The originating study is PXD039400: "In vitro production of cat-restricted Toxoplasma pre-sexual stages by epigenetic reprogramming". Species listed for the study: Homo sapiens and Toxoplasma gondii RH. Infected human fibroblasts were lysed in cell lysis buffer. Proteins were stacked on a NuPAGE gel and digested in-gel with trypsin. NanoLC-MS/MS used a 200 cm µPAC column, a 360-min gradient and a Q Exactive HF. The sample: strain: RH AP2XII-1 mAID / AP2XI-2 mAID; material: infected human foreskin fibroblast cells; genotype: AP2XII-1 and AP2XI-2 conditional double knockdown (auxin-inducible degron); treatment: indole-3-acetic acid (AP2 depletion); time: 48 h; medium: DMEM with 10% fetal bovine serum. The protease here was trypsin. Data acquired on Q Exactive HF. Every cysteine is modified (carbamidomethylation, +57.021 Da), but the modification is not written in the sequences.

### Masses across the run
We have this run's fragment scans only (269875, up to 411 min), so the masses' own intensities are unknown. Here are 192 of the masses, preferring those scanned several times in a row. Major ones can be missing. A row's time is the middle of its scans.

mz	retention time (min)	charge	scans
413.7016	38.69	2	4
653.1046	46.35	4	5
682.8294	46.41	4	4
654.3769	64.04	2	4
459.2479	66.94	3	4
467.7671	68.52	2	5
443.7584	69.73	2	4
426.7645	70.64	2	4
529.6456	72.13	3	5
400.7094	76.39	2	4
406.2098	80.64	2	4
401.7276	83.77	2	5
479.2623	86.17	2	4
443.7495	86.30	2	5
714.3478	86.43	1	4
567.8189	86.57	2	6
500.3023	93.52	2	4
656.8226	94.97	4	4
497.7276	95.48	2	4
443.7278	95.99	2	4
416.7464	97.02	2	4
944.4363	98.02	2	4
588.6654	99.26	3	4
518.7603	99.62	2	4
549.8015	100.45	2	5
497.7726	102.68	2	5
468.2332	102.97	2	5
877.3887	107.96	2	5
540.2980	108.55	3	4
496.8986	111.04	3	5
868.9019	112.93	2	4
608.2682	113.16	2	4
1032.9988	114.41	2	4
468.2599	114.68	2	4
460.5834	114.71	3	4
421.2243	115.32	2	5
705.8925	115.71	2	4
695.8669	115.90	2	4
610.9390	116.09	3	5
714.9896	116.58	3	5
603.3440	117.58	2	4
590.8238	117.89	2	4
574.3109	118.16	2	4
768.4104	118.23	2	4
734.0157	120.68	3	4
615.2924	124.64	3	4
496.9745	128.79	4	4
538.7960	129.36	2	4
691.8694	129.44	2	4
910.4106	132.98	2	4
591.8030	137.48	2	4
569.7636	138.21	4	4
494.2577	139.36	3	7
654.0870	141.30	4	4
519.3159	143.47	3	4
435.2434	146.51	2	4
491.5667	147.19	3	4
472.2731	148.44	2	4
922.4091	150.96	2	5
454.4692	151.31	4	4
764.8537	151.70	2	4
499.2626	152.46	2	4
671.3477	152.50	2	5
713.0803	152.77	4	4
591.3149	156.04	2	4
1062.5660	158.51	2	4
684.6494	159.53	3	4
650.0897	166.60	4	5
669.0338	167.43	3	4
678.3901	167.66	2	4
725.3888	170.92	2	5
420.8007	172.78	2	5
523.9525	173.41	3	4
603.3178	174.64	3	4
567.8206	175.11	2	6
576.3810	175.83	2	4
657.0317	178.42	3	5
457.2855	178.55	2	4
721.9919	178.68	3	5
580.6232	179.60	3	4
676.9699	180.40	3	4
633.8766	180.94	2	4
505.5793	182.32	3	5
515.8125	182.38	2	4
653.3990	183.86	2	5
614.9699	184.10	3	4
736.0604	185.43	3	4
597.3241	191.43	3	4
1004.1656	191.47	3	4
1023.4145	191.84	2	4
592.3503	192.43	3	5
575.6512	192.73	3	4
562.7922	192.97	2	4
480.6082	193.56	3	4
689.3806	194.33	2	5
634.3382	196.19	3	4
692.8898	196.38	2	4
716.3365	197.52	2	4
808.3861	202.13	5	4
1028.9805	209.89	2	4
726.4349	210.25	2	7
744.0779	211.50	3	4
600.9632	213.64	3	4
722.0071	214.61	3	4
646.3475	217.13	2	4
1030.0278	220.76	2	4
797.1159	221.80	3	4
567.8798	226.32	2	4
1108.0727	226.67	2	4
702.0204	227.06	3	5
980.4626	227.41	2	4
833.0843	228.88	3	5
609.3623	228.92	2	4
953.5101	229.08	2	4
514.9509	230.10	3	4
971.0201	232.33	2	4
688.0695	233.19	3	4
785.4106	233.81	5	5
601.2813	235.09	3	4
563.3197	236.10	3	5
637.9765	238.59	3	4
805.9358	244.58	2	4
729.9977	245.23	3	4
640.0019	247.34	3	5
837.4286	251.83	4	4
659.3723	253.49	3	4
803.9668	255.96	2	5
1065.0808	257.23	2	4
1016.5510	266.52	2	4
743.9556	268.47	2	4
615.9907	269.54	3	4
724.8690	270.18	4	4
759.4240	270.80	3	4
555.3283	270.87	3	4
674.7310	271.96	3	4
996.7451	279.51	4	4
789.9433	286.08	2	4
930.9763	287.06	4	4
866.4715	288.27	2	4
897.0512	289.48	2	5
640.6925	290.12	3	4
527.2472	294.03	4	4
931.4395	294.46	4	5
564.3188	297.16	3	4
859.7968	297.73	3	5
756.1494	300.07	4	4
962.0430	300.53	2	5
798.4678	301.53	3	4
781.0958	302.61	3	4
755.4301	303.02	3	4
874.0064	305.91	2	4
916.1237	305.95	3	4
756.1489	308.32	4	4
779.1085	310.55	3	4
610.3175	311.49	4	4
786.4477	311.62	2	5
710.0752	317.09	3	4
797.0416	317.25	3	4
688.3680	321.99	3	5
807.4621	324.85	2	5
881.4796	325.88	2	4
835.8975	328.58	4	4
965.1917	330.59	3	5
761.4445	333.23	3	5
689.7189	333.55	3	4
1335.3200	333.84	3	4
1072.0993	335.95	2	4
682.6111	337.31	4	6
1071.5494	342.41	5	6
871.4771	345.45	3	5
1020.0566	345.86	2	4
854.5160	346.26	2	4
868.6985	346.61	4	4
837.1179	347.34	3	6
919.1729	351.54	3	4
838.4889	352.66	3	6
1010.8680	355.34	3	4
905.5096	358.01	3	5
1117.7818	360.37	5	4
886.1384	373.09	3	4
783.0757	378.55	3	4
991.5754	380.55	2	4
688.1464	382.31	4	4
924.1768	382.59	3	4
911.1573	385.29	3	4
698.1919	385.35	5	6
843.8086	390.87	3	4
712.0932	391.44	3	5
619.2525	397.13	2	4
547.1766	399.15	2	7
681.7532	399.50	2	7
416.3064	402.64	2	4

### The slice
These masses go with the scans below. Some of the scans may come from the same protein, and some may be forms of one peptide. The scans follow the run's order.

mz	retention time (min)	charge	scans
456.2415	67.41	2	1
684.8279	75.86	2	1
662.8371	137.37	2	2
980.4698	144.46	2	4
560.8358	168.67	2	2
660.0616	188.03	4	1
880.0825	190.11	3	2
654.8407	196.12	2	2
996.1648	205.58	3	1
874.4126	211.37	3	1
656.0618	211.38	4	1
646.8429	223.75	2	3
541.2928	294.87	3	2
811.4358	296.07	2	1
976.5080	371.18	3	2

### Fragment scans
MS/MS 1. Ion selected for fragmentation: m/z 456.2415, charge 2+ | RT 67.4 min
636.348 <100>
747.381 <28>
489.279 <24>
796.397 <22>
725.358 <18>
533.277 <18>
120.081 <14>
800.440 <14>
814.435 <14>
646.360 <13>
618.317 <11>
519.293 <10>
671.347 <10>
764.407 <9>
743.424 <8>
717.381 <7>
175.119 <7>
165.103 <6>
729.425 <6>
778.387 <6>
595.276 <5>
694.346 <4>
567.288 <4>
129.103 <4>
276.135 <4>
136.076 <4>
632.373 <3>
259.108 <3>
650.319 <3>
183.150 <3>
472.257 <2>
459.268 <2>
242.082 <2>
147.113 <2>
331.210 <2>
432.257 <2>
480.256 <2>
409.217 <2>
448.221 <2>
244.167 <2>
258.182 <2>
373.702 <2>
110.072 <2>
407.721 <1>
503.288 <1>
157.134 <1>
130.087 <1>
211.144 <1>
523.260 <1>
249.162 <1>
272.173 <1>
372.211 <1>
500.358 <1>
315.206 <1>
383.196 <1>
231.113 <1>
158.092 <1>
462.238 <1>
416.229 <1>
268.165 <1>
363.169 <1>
Marked peaks:
- y1 +R, 175.119
- y3 +GV, 331.210
- y4 +T, 432.257
- y5 +G, 489.279
- y6 +F, 636.348
- y7 +Q, 764.407
- b2 +FQ, 276.135
- y1-NH3, 158.092
- y5-NH3, 472.257
- y7-NH3, 747.381
- y7-H2O++, 373.702
- b2-NH3, 259.108
- internal FGTG, 363.169
- imm(F), 120.081
Proposed sequence: FQFGTGVR
Certainty: 99%

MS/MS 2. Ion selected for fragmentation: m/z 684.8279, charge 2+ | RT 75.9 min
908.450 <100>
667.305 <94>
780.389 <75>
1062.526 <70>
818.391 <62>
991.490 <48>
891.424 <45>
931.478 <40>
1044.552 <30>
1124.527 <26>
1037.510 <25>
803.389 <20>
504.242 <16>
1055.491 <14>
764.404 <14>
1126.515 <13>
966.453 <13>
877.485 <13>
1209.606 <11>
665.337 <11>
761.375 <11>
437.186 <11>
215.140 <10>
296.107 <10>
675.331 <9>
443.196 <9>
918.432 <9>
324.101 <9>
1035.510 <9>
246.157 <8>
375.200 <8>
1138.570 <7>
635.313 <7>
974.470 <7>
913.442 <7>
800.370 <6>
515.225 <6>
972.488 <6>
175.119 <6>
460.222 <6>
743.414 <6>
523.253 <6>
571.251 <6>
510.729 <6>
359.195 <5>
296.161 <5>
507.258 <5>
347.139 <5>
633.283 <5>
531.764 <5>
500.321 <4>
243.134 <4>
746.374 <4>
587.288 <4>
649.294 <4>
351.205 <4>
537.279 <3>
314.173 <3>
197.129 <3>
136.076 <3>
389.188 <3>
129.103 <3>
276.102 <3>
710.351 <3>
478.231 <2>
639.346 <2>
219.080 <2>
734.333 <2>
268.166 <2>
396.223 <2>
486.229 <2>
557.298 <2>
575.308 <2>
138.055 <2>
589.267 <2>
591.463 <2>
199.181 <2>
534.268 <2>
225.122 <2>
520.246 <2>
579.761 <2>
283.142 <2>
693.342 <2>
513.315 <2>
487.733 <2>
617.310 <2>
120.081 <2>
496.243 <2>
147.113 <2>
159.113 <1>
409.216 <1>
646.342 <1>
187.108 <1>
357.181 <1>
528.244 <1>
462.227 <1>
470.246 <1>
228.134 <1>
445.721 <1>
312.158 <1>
Marked peaks:
- y1 +R, 175.119
- y2 +A, 246.157
- y3 +E, 375.200
- y4 +E, 504.242
- y5 +Y, 667.305
- y6 +I, 780.389
- y7 +Q, 908.450
- y8 +M(ox), 1055.491
- y8++, 528.244
- y9 +A, 1126.515
- b2 +EL, 243.134
- b3 +A, 314.173
- b5 +M(ox)Q, 589.267
- y4-H2O, 486.229
- y5-H2O, 649.294
- y7-NH3, 891.424
- y7-H2O++, 445.721
- y8-CH4SO, 991.490
- y8-CH4SO++, 496.243
- y9-CH4SO, 1062.526
- b2-H2O, 225.122
- b3-H2O, 296.161
- b4-H2O, 443.196
- b5-H2O, 571.251
- a2, 215.140
- internal AM(ox), 219.080
- internal M(ox)Q, 276.102
- internal AM(ox)Q, 347.139
- internal M(ox)QI, 389.188
- internal LAM(ox)Q, 460.222
- imm(Y), 136.076
Proposed sequence: ELAM(ox)QIYEEAR
Certainty: 99%

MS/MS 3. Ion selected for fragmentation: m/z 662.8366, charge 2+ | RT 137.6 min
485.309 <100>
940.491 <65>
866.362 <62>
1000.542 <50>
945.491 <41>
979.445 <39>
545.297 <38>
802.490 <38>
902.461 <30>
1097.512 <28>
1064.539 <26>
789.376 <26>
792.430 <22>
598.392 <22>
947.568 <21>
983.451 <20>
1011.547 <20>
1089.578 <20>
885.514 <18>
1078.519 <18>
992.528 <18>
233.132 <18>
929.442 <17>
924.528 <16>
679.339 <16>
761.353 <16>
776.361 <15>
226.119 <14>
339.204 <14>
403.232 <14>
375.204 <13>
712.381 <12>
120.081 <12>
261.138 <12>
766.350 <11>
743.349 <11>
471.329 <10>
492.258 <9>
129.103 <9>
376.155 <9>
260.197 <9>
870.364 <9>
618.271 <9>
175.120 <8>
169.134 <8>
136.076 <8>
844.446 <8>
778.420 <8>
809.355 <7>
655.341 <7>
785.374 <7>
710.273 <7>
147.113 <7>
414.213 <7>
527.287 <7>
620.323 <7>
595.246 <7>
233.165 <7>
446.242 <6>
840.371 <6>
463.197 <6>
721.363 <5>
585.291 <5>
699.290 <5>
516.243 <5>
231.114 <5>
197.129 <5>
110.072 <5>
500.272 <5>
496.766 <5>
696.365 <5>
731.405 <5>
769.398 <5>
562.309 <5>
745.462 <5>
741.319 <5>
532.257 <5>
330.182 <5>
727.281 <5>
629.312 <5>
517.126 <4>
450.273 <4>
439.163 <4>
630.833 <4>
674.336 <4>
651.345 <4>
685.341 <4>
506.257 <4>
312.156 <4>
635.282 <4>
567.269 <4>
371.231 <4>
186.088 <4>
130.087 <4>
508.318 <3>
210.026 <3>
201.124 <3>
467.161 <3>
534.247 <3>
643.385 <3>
Marked peaks:
- y1 +K, 147.113
- y2 +I, 260.197
- y4 +PQ, 485.309
- y5 +L, 598.392
- y6 +F, 745.462
- y7 +G, 802.490
- y9 +DM(ox), 1064.539
- b3 +M(ox)LD, 376.155
- b6 +M(ox)GF, 727.281
- b7 +L, 840.371
- y1-H2O, 129.103
- y1-NH3, 130.087
- y3-NH3, 371.231
- b2-CH4SO, 197.129
- b3-CH4SO, 312.156
- a2, 233.132
- a6, 699.290
- internal LPQ, 339.204
- internal DM(ox)GF, 467.161
- imm(F), 120.081
Proposed sequence: M(ox)LDM(ox)GFLPQIK
Certainty: 99%

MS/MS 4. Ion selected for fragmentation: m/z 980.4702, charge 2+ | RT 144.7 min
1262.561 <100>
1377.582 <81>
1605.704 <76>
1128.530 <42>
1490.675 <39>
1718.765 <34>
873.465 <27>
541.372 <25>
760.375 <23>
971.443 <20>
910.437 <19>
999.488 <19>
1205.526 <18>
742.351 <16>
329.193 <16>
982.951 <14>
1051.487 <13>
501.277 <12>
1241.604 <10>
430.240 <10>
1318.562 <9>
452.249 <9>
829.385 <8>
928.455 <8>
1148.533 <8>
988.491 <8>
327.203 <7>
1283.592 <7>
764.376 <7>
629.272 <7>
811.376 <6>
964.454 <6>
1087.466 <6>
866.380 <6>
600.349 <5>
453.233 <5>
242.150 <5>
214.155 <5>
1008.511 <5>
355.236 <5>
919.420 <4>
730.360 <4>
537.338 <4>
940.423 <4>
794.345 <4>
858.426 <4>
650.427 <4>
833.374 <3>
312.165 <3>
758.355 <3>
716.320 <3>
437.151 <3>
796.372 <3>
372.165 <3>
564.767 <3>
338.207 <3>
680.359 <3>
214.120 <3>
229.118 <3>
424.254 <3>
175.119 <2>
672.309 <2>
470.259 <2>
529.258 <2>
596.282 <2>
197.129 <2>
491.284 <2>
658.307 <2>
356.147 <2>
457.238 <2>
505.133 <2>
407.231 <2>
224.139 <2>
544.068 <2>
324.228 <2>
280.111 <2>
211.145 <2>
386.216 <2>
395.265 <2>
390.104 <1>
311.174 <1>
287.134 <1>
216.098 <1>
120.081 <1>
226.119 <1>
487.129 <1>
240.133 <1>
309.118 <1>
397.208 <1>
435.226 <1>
Marked peaks:
- y1 +R, 175.119
- y3 +PG, 329.193
- y4 +T, 430.240
- y5 +A, 501.277
- y6 +V, 600.349
- y7 +C, 760.375
- y8 +I, 873.465
- y9 +D, 988.491
- y10 +C, 1148.533
- y11 +G, 1205.526
- y12 +G, 1262.561
- y13 +D, 1377.582
- y14 +L, 1490.675
- y15 +D, 1605.704
- y16 +I, 1718.765
- b2 +QL, 242.150
- b3 +I, 355.236
- b4 +D, 470.259
- b10, 1087.466
- y3-NH3, 312.165
- y15-H2O++, 794.345
- b2-H2O, 224.139
- b3-NH3, 338.207
- b4-H2O, 452.249
- b4-NH3, 453.233
- b6-H2O, 680.359
- a2, 214.155
- precursor-H2O++, 971.443
- internal ID, 229.118
Proposed sequence: QLIDLDGGCDICVATPGR
Certainty: 99%

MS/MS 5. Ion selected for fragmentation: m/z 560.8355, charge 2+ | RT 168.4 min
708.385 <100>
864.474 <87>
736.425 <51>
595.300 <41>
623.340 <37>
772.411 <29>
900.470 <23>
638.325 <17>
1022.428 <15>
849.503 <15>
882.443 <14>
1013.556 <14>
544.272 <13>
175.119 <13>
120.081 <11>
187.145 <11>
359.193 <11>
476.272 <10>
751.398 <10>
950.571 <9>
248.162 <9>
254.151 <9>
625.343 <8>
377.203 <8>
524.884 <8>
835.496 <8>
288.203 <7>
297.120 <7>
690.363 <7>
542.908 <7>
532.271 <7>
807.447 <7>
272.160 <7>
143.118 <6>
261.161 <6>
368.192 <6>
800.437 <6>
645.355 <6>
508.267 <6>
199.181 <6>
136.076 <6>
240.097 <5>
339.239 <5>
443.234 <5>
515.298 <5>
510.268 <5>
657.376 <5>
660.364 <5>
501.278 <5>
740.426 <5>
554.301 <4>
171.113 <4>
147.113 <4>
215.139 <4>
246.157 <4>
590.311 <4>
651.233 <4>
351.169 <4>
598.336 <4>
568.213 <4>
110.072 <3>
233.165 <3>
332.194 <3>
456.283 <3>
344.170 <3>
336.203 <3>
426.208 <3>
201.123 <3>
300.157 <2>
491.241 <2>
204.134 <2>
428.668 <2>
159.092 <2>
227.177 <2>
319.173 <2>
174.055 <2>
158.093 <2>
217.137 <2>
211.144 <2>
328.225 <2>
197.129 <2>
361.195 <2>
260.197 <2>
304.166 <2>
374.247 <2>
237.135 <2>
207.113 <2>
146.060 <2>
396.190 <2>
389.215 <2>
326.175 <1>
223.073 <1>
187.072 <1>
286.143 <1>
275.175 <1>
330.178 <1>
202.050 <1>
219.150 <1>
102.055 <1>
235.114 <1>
Marked peaks:
- y1 +K, 147.113
- y2 +T, 248.162
- y3 +E, 377.203
- y4 +V, 476.272
- y5 +F, 623.340
- y6 +I, 736.425
- y7 +I, 849.503
- y8 +T, 950.571
- b2 +GL, 171.113
- b3 +T, 272.160
- y3-H2O, 359.193
- b3-H2O, 254.151
- a2, 143.118
- internal LTI, 328.225
- internal IIF, 374.247
- imm(E), 102.055
- imm(F), 120.081
Proposed sequence: GLTIIFVETK
Certainty: 99%
Likely interfering peptide: LLGEVGTLQFAELHR/3 at m/z 561.65, with y1 175.119, b2 227.177, y4 554.301, y5 625.343, y6 772.411, y7 900.470, y8 1013.556

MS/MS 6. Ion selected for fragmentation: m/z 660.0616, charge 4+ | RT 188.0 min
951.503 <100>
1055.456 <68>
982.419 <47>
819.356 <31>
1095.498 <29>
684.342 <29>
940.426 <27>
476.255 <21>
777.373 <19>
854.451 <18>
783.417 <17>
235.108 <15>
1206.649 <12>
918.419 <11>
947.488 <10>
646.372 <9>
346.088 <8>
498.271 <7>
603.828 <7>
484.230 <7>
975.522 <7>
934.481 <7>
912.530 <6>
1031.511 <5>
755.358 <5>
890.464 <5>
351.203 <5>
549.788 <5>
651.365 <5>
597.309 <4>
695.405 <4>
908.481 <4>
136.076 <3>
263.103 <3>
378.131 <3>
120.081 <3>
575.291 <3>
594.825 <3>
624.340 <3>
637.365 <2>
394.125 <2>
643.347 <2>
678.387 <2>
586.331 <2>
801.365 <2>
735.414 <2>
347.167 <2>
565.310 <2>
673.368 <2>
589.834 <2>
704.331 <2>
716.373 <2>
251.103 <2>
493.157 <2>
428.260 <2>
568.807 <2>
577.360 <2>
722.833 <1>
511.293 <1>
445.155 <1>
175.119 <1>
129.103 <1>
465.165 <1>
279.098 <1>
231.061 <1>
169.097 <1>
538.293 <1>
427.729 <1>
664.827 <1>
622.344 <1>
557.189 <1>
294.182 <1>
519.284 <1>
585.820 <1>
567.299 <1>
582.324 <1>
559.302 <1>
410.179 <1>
Marked peaks:
- y1 +R, 175.119
- y3 +GD, 347.167
- y4 +H, 484.230
- y5 +I, 597.309
- y6 +S, 684.342
- y7 +V, 783.417
- y8 +A, 854.451
- y8++, 427.729
- y9 +P, 951.503
- y9++, 476.255
- y10++ +F, 549.788
- y12++ +DD, 664.827
- b5, 575.291
- b6 +E, 704.331
- b7 +D, 819.356
- b7++, 410.179
- b8 +Y, 982.419
- b9 +L, 1095.498
- y9-NH3, 934.481
- b7-CH4SO, 755.358
- b8-CH4SO, 918.419
- b9-CH4SO, 1031.511
- internal PA, 169.097
- internal DD, 231.061
- internal DF-CO, 235.108
- internal DY-CO, 251.103
- internal DF, 263.103
- internal DY, 279.098
- internal DDD, 346.088
- internal DDF, 378.131
- internal VDDD, 445.155
- internal DDDF, 493.157
- imm(F), 120.081
- imm(Y), 136.076
Proposed sequence: KADM(ox)IEDYLVDDDFPAVSIHGDR
Certainty: 99%

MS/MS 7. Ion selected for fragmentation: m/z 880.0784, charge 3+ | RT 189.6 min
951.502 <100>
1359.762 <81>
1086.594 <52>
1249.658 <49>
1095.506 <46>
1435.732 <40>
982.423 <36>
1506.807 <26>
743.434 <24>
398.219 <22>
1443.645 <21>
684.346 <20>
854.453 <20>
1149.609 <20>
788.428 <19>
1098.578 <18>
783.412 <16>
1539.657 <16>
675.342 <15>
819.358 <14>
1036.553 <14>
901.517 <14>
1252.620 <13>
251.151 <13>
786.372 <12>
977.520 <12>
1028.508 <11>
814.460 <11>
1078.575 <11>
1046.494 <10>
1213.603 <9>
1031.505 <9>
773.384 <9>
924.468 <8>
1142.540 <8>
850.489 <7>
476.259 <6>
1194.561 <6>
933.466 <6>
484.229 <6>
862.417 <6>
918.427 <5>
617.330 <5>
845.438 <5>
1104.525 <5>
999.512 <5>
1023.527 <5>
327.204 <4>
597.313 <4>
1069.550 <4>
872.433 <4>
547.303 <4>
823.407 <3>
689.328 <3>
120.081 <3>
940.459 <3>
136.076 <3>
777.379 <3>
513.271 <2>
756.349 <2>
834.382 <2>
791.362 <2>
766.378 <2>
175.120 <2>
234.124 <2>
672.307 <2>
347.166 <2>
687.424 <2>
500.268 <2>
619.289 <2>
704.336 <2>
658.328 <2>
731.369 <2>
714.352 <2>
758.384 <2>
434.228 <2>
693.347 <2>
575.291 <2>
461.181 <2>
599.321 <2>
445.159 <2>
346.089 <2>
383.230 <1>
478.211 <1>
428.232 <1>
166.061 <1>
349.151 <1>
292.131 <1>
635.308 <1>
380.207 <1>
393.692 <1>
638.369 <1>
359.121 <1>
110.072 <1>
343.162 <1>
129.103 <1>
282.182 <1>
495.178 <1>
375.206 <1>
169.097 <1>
Marked peaks:
- y1 +R, 175.120
- y3 +GD, 347.166
- y4 +H, 484.229
- y5 +I, 597.313
- y6 +S, 684.346
- y7 +V, 783.412
- y8 +A, 854.453
- y9 +P, 951.502
- y9++, 476.259
- y10 +F, 1098.578
- y11 +D, 1213.603
- y13 +DD, 1443.645
- b5, 575.291
- b6 +E, 704.336
- b7 +D, 819.358
- b8 +Y, 982.423
- b9 +L, 1095.506
- b13, 1539.657
- b8-CH4SO, 918.427
- b9-CH4SO, 1031.505
- a7, 791.362
- internal DDD, 346.089
- internal VDDD, 445.159
- imm(H), 110.072
- imm(F), 120.081
- imm(Y), 136.076
Proposed sequence: KADM(ox)IEDYLVDDDFPAVSIHGDR selected as M+1
Certainty: 99%

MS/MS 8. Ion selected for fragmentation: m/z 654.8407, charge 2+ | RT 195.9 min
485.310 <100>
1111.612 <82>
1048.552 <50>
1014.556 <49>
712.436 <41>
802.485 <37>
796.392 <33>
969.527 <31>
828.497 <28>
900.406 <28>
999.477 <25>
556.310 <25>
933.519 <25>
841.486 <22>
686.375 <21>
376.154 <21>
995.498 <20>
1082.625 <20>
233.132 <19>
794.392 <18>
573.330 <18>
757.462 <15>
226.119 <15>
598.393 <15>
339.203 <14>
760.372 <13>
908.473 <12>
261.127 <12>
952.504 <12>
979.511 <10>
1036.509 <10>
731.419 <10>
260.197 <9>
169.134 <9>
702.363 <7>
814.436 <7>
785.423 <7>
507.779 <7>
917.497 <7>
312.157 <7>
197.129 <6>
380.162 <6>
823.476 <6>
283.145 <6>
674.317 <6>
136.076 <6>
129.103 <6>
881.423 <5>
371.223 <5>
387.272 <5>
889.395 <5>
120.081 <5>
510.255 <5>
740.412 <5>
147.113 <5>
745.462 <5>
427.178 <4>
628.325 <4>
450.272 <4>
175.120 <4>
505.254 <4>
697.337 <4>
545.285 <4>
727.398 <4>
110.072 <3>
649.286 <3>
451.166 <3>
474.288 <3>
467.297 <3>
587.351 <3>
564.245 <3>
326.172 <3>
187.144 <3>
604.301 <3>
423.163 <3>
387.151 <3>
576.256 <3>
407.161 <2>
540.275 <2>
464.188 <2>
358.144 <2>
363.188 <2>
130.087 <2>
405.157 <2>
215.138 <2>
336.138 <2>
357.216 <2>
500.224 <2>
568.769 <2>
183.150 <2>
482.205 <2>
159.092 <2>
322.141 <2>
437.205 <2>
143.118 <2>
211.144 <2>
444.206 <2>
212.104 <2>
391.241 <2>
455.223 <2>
Relative to scan 3, the neutral mass is about 15.99 Da lighter. Shared peaks include scan 3's b3, y1, y2, y4, y5, y6 and y7. Shifted by that mass: scan 3's y9 to 1048.552.
Marked peaks:
- y1 +K, 147.113
- y2 +I, 260.197
- y4 +PQ, 485.310
- y5 +L, 598.393
- y6 +F, 745.462
- y7 +G, 802.485
- y8 +M, 933.519
- y9 +D, 1048.552
- b2 +M(ox)L, 261.127
- b3 +D, 376.154
- y1-H2O, 129.103
- y1-NH3, 130.087
- y4-H2O, 467.297
- b2-CH4SO, 197.129
- b3-CH4SO, 312.157
- b3-H2O, 358.144
- b7-CH4SO, 760.372
- a2, 233.132
- internal MGF, 336.138
- internal LPQ, 339.203
- internal DMGF, 451.166
- imm(F), 120.081
Proposed sequence: M(ox)LDMGFLPQIK
Certainty: 99%

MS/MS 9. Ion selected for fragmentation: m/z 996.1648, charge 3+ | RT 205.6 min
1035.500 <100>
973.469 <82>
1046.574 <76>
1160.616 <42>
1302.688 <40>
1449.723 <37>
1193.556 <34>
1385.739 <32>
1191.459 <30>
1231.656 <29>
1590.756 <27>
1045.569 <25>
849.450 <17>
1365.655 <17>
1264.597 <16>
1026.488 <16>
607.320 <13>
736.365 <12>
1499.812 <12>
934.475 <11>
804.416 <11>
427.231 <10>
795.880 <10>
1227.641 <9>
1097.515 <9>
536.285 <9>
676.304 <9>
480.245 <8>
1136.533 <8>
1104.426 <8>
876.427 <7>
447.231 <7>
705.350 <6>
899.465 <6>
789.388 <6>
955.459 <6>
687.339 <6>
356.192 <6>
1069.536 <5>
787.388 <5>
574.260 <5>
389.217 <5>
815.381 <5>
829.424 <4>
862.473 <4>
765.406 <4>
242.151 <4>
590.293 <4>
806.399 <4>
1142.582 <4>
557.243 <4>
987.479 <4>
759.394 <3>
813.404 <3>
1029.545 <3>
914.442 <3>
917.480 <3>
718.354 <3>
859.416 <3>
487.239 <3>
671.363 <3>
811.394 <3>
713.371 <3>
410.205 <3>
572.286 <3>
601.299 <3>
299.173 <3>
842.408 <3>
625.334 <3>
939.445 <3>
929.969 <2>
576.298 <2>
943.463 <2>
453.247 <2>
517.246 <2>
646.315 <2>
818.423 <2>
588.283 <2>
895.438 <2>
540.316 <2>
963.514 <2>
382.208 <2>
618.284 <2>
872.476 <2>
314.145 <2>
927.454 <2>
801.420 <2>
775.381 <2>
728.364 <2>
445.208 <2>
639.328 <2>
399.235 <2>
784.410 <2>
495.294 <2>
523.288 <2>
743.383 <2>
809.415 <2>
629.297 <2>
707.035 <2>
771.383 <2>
Marked peaks:
- y5, 447.231
- y8 +GGD, 676.304
- y9 +L, 789.388
- y10 +S, 876.427
- y11 +P, 973.469
- y11++, 487.239
- y12 +Y, 1136.533
- y13 +G, 1193.556
- y14 +A, 1264.597
- y15 +T, 1365.655
- y17 +PQ, 1590.756
- y17++, 795.880
- y22++, 1035.500
- b7, 804.416
- y9-H2O, 771.383
- y11-H2O, 955.459
- y13-H2O++, 588.283
- y22-H2O++, 1026.488
- internal PPSPT, 480.245
Proposed sequence: LIVESFDLPPSPTPQTAGYPSLGGDSGAGR
Certainty: 90%

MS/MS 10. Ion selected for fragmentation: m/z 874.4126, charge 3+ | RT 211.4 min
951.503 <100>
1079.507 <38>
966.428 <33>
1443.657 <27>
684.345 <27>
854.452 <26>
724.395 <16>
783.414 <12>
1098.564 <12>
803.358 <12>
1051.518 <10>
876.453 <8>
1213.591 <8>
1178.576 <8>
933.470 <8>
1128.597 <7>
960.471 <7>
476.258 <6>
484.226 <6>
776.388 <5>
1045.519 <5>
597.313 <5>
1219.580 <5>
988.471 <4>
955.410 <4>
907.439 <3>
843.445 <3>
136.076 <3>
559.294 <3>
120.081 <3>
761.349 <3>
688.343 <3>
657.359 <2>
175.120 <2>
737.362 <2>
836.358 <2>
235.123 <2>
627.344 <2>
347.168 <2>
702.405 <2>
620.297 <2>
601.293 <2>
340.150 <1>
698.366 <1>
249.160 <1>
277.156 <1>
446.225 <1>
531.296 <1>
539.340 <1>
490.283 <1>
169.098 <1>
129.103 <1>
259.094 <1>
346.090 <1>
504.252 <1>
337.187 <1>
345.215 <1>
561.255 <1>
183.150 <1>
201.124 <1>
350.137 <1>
Against scan 6, this peptide measures about 16.00 Da lighter. Recurring here: scan 6's y3, y4, y5, y6, y7, y8, y9 and y9++. Moved by the same mass: that scan's b5 to 559.294, b6 to 688.343, b7 to 803.358, b8 to 966.428, b9 to 1079.507.
Marked peaks:
- y1 +R, 175.120
- y3 +GD, 347.168
- y4 +H, 484.226
- y5 +I, 597.313
- y6 +S, 684.345
- y7 +V, 783.414
- y8 +A, 854.452
- y9 +P, 951.503
- y9++, 476.258
- y10 +F, 1098.564
- y11 +D, 1213.591
- y13 +DD, 1443.657
- b5, 559.294
- b6 +E, 688.343
- b7 +D, 803.358
- b8 +Y, 966.428
- b9 +L, 1079.507
- b10 +V, 1178.576
- a5, 531.296
- a9, 1051.518
- internal PA, 169.098
- internal SI, 201.124
- internal YL-CO, 249.160
- internal YL, 277.156
- internal DDD, 346.090
- imm(F), 120.081
- imm(Y), 136.076
Proposed sequence: KADMIEDYLVDDDFPAVSIHGDR
Certainty: 99%

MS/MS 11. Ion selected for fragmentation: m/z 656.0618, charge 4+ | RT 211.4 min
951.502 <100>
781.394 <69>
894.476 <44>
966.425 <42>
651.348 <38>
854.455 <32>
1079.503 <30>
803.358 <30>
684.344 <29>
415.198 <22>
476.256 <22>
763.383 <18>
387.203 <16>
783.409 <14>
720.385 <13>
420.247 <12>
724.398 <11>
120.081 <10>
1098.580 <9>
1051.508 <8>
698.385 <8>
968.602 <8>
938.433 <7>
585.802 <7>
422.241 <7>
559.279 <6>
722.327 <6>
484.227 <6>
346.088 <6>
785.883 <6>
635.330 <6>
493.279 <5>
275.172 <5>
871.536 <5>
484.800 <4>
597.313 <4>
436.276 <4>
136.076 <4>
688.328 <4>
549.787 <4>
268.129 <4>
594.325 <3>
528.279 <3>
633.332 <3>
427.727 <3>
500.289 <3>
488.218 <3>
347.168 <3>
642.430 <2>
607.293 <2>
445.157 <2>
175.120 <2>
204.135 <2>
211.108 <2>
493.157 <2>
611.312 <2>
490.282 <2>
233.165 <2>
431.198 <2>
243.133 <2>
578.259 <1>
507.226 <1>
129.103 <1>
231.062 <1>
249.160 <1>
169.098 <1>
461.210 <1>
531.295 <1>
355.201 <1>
Same neutral mass as scan 10, in a different charge state and at about the same time. The peaks in common include scan 10's y4, y5, y6, y7, y8, y9, y9++ and y10.
Marked peaks:
- y1 +R, 175.120
- y3 +GD, 347.168
- y4 +H, 484.227
- y5 +I, 597.313
- y6 +S, 684.344
- y7 +V, 783.409
- y8 +A, 854.455
- y8++, 427.727
- y9 +P, 951.502
- y9++, 476.256
- y10 +F, 1098.580
- y10++, 549.787
- y11++ +D, 607.293
- y13++ +DD, 722.327
- b6, 688.328
- b7 +D, 803.358
- b8 +Y, 966.425
- b9 +L, 1079.503
- a8, 938.433
- a9, 1051.508
- internal PA, 169.098
- internal DD, 231.062
- internal IE, 243.133
- internal DDD, 346.088
- internal PAVS, 355.201
- internal ADMI, 431.198
- internal VDDD, 445.157
- internal DDDF, 493.157
- imm(F), 120.081
- imm(Y), 136.076
Proposed sequence: KADMIEDYLVDDDFPAVSIHGDR
Certainty: 99%

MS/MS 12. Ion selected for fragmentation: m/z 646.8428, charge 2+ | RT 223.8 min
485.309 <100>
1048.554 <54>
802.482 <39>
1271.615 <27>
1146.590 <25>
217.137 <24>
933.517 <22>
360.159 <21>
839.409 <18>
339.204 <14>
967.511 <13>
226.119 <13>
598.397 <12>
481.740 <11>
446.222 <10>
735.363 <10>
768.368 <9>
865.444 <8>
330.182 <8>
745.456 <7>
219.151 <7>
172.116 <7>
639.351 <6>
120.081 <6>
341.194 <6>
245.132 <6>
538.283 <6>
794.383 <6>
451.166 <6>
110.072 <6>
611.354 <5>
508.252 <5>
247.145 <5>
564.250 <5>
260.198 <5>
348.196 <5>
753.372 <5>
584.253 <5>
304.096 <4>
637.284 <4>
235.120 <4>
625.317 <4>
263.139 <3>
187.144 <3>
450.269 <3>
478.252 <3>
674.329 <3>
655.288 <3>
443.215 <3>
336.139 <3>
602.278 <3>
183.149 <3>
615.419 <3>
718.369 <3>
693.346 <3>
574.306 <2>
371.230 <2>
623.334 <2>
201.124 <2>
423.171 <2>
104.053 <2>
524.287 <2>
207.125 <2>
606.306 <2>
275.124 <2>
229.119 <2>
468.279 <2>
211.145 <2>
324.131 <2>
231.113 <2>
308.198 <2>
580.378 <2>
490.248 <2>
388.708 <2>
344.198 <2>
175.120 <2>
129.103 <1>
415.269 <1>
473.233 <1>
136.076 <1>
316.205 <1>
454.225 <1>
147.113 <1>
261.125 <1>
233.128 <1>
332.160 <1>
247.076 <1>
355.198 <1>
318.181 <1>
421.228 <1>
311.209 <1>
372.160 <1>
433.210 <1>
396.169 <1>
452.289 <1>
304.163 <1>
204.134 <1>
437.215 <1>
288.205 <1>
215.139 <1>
Against scan 8, the neutral mass is about 16.00 Da lighter. The peaks in common include scan 8's y1, y2, y4, y5, y6, y7, y8 and y9. Shifted by that mass: that scan's b2 to 245.132, b3 to 360.159.
Marked peaks:
- y1 +K, 147.113
- y2 +I, 260.198
- y4 +PQ, 485.309
- y5 +L, 598.397
- y6 +F, 745.456
- y7 +G, 802.482
- y8 +M, 933.517
- y9 +D, 1048.554
- b2 +ML, 245.132
- b3 +D, 360.159
- y1-H2O, 129.103
- y3-NH3, 371.230
- y4-NH3, 468.279
- a2, 217.137
- a3, 332.160
- internal LP-CO, 183.149
- internal LD-CO, 201.124
- internal LP, 211.145
- internal PQ, 226.119
- internal LD, 229.119
- internal DM, 247.076
- internal DMG, 304.096
- internal GFL, 318.181
- internal MGF, 336.139
- internal LPQ, 339.204
- internal DMGF, 451.166
- internal LPQI, 452.289
- imm(M), 104.053
- imm(F), 120.081
Proposed sequence: MLDMGFLPQIK
Certainty: 99%
Likely interfering peptide: VFTLPPLPYAHDALAPHISSETLQFHHGK/5 at m/z 645.54, with y2 204.134, b2 247.145, y3 341.194, y4 478.252, y5 625.317, y8 967.511

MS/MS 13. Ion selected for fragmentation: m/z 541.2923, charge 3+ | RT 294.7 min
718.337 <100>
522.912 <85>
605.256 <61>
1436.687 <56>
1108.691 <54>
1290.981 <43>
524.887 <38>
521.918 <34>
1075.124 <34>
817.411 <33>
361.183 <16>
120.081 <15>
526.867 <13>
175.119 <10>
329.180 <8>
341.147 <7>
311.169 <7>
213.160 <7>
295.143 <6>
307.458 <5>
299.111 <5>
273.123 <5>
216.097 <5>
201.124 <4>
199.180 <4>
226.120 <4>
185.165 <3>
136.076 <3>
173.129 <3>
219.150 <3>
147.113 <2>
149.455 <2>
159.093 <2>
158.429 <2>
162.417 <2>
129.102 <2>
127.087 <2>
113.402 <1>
Marked peaks:
- y1 +R, 175.119
- y3 +AD, 361.183
- y5 +DE, 605.256
- y6 +L, 718.337
- y7 +V, 817.411
- y2-NH3, 273.123
- imm(F), 120.081
Proposed sequence: LGLVQFFVLDEADR
Certainty: 90%

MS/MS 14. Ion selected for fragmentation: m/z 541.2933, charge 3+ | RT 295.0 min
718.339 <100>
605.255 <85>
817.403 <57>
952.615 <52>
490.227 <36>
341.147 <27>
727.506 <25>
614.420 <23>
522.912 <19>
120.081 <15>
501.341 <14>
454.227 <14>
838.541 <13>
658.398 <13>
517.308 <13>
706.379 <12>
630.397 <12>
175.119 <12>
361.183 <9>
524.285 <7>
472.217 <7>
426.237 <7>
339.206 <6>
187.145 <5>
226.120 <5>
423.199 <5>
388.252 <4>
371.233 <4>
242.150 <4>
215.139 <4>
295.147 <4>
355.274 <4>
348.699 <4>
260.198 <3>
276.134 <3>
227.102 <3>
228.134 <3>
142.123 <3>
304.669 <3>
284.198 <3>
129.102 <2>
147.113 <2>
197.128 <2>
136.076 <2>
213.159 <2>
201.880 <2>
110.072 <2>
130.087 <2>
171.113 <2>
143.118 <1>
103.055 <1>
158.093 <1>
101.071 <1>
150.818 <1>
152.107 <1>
Same precursor as scan 13 and at about the same time. Recurring here: that scan's y1, y3, y5, y6 and y7.
Marked peaks:
- y1 +R, 175.119
- y3 +AD, 361.183
- y4 +E, 490.227
- y5 +D, 605.255
- y6 +L, 718.339
- y7 +V, 817.403
- b2 +LG, 171.113
- b3 +L, 284.198
- b6 +VQF, 658.398
- y1-NH3, 158.093
- y4-H2O, 472.217
- a2, 143.118
- a6, 630.397
- internal LV, 213.159
- internal VQ, 228.134
- internal QF, 276.134
- internal FF, 295.147
- imm(Q), 101.071
- imm(F), 120.081
Proposed sequence: LGLVQFFVLDEADR
Certainty: 99%

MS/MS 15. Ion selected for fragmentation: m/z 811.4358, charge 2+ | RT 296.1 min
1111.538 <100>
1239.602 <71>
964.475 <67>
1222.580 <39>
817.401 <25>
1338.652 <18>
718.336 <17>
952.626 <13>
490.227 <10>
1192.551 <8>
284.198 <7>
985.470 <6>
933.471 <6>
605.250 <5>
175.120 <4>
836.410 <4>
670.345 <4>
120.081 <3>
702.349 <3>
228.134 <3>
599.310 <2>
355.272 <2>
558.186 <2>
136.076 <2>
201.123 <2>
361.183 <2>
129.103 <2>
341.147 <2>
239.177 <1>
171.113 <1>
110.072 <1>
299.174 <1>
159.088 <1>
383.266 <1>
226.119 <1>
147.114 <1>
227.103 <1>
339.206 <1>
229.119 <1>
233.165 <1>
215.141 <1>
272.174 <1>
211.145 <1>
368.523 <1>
Same neutral mass as scan 14, in a different charge state. Recurring here: scan 14's b2, b3, y1, y3, y4, y5, y6 and y7.
Marked peaks:
- y1 +R, 175.120
- y3 +AD, 361.183
- y4 +E, 490.227
- y5 +D, 605.250
- y6 +L, 718.336
- y7 +V, 817.401
- y8 +F, 964.475
- y9 +F, 1111.538
- y10 +Q, 1239.602
- b2 +LG, 171.113
- b3 +L, 284.198
- b4 +V, 383.266
- y10-NH3, 1222.580
- a4, 355.272
- internal LD-CO, 201.123
- internal VQ, 228.134
- internal LD, 229.119
- imm(F), 120.081
Proposed sequence: LGLVQFFVLDEADR
Certainty: 99%

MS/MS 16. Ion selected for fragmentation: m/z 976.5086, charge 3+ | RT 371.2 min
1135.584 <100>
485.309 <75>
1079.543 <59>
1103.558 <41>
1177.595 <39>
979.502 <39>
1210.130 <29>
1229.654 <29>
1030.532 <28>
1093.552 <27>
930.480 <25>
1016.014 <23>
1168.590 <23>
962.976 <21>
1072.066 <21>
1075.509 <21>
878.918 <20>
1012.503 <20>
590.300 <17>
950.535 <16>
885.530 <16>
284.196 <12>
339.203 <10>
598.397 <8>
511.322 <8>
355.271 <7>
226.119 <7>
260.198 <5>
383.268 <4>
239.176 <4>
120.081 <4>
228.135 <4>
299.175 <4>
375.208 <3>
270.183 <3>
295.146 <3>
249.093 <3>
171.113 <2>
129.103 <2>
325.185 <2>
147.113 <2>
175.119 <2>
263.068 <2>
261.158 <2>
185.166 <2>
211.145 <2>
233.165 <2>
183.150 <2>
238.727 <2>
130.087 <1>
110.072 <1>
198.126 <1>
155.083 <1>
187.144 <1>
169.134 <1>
Relative to scan 3, this peptide measures about 1602.85 Da heavier. Shared peaks include scan 3's y1, y2, y4 and y5.
Marked peaks:
- y1 +K, 147.113
- y2 +I, 260.198
- y4 +PQ, 485.309
- y5 +L, 598.397
- y17++, 1012.503
- y19++ +FV, 1135.584
- b2 +LG, 171.113
- b3 +L, 284.196
- b4 +V, 383.268
- b5 +Q, 511.322
- y1-H2O, 129.103
- y1-NH3, 130.087
- a4, 355.271
- internal GLV, 270.183
- internal LPQ, 339.203
- imm(F), 120.081
Proposed sequence: LGLVQFFVLDEADRM(ox)LDM(ox)GFLPQIK
Certainty: 90%

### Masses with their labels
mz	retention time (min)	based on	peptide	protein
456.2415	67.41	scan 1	FQFGTGVR	RNA helicase (A0A7J6K0M8)
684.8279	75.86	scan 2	ELAM(ox)QIYEEAR	RNA helicase (A0A7J6K0M8)
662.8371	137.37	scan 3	M(ox)LDM(ox)GFLPQIK	RNA helicase (A0A7J6K0M8)
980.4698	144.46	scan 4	QLIDLDGGCDICVATPGR	RNA helicase (A0A7J6K0M8)
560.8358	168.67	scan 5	GLTIIFVETK	RNA helicase (A0A7J6K0M8)
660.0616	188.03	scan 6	KADM(ox)IEDYLVDDDFPAVSIHGDR	RNA helicase (A0A7J6K0M8)
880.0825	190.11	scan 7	KADM(ox)IEDYLVDDDFPAVSIHGDR selected as M+1	RNA helicase (A0A7J6K0M8)
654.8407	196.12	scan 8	M(ox)LDMGFLPQIK	RNA helicase (A0A7J6K0M8)
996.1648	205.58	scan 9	LIVESFDLPPSPTPQTAGYPSLGGDSGAGR	RNA helicase (A0A7J6K0M8)
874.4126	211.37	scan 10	KADMIEDYLVDDDFPAVSIHGDR	RNA helicase (A0A7J6K0M8)
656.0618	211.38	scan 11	KADMIEDYLVDDDFPAVSIHGDR	RNA helicase (A0A7J6K0M8)
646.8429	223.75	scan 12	MLDMGFLPQIK	RNA helicase (A0A7J6K0M8)
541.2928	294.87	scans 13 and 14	LGLVQFFVLDEADR	RNA helicase (A0A7J6K0M8)
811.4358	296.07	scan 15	LGLVQFFVLDEADR	RNA helicase (A0A7J6K0M8)
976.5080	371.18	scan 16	LGLVQFFVLDEADRM(ox)LDM(ox)GFLPQIK	RNA helicase (A0A7J6K0M8)

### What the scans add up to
- Scans 1, 2, 3, 4, 5, 6, 7, 8, 9, 10, 11, 12, 13, 14, 15 and 16: 9 peptides of RNA helicase (TGRH88_045830, A0A7J6K0M8, Toxoplasma gondii). These scans cover residues 328-338, 340-347, 360-377, 389-443, 512-521 and 523-545 of its 734 residues.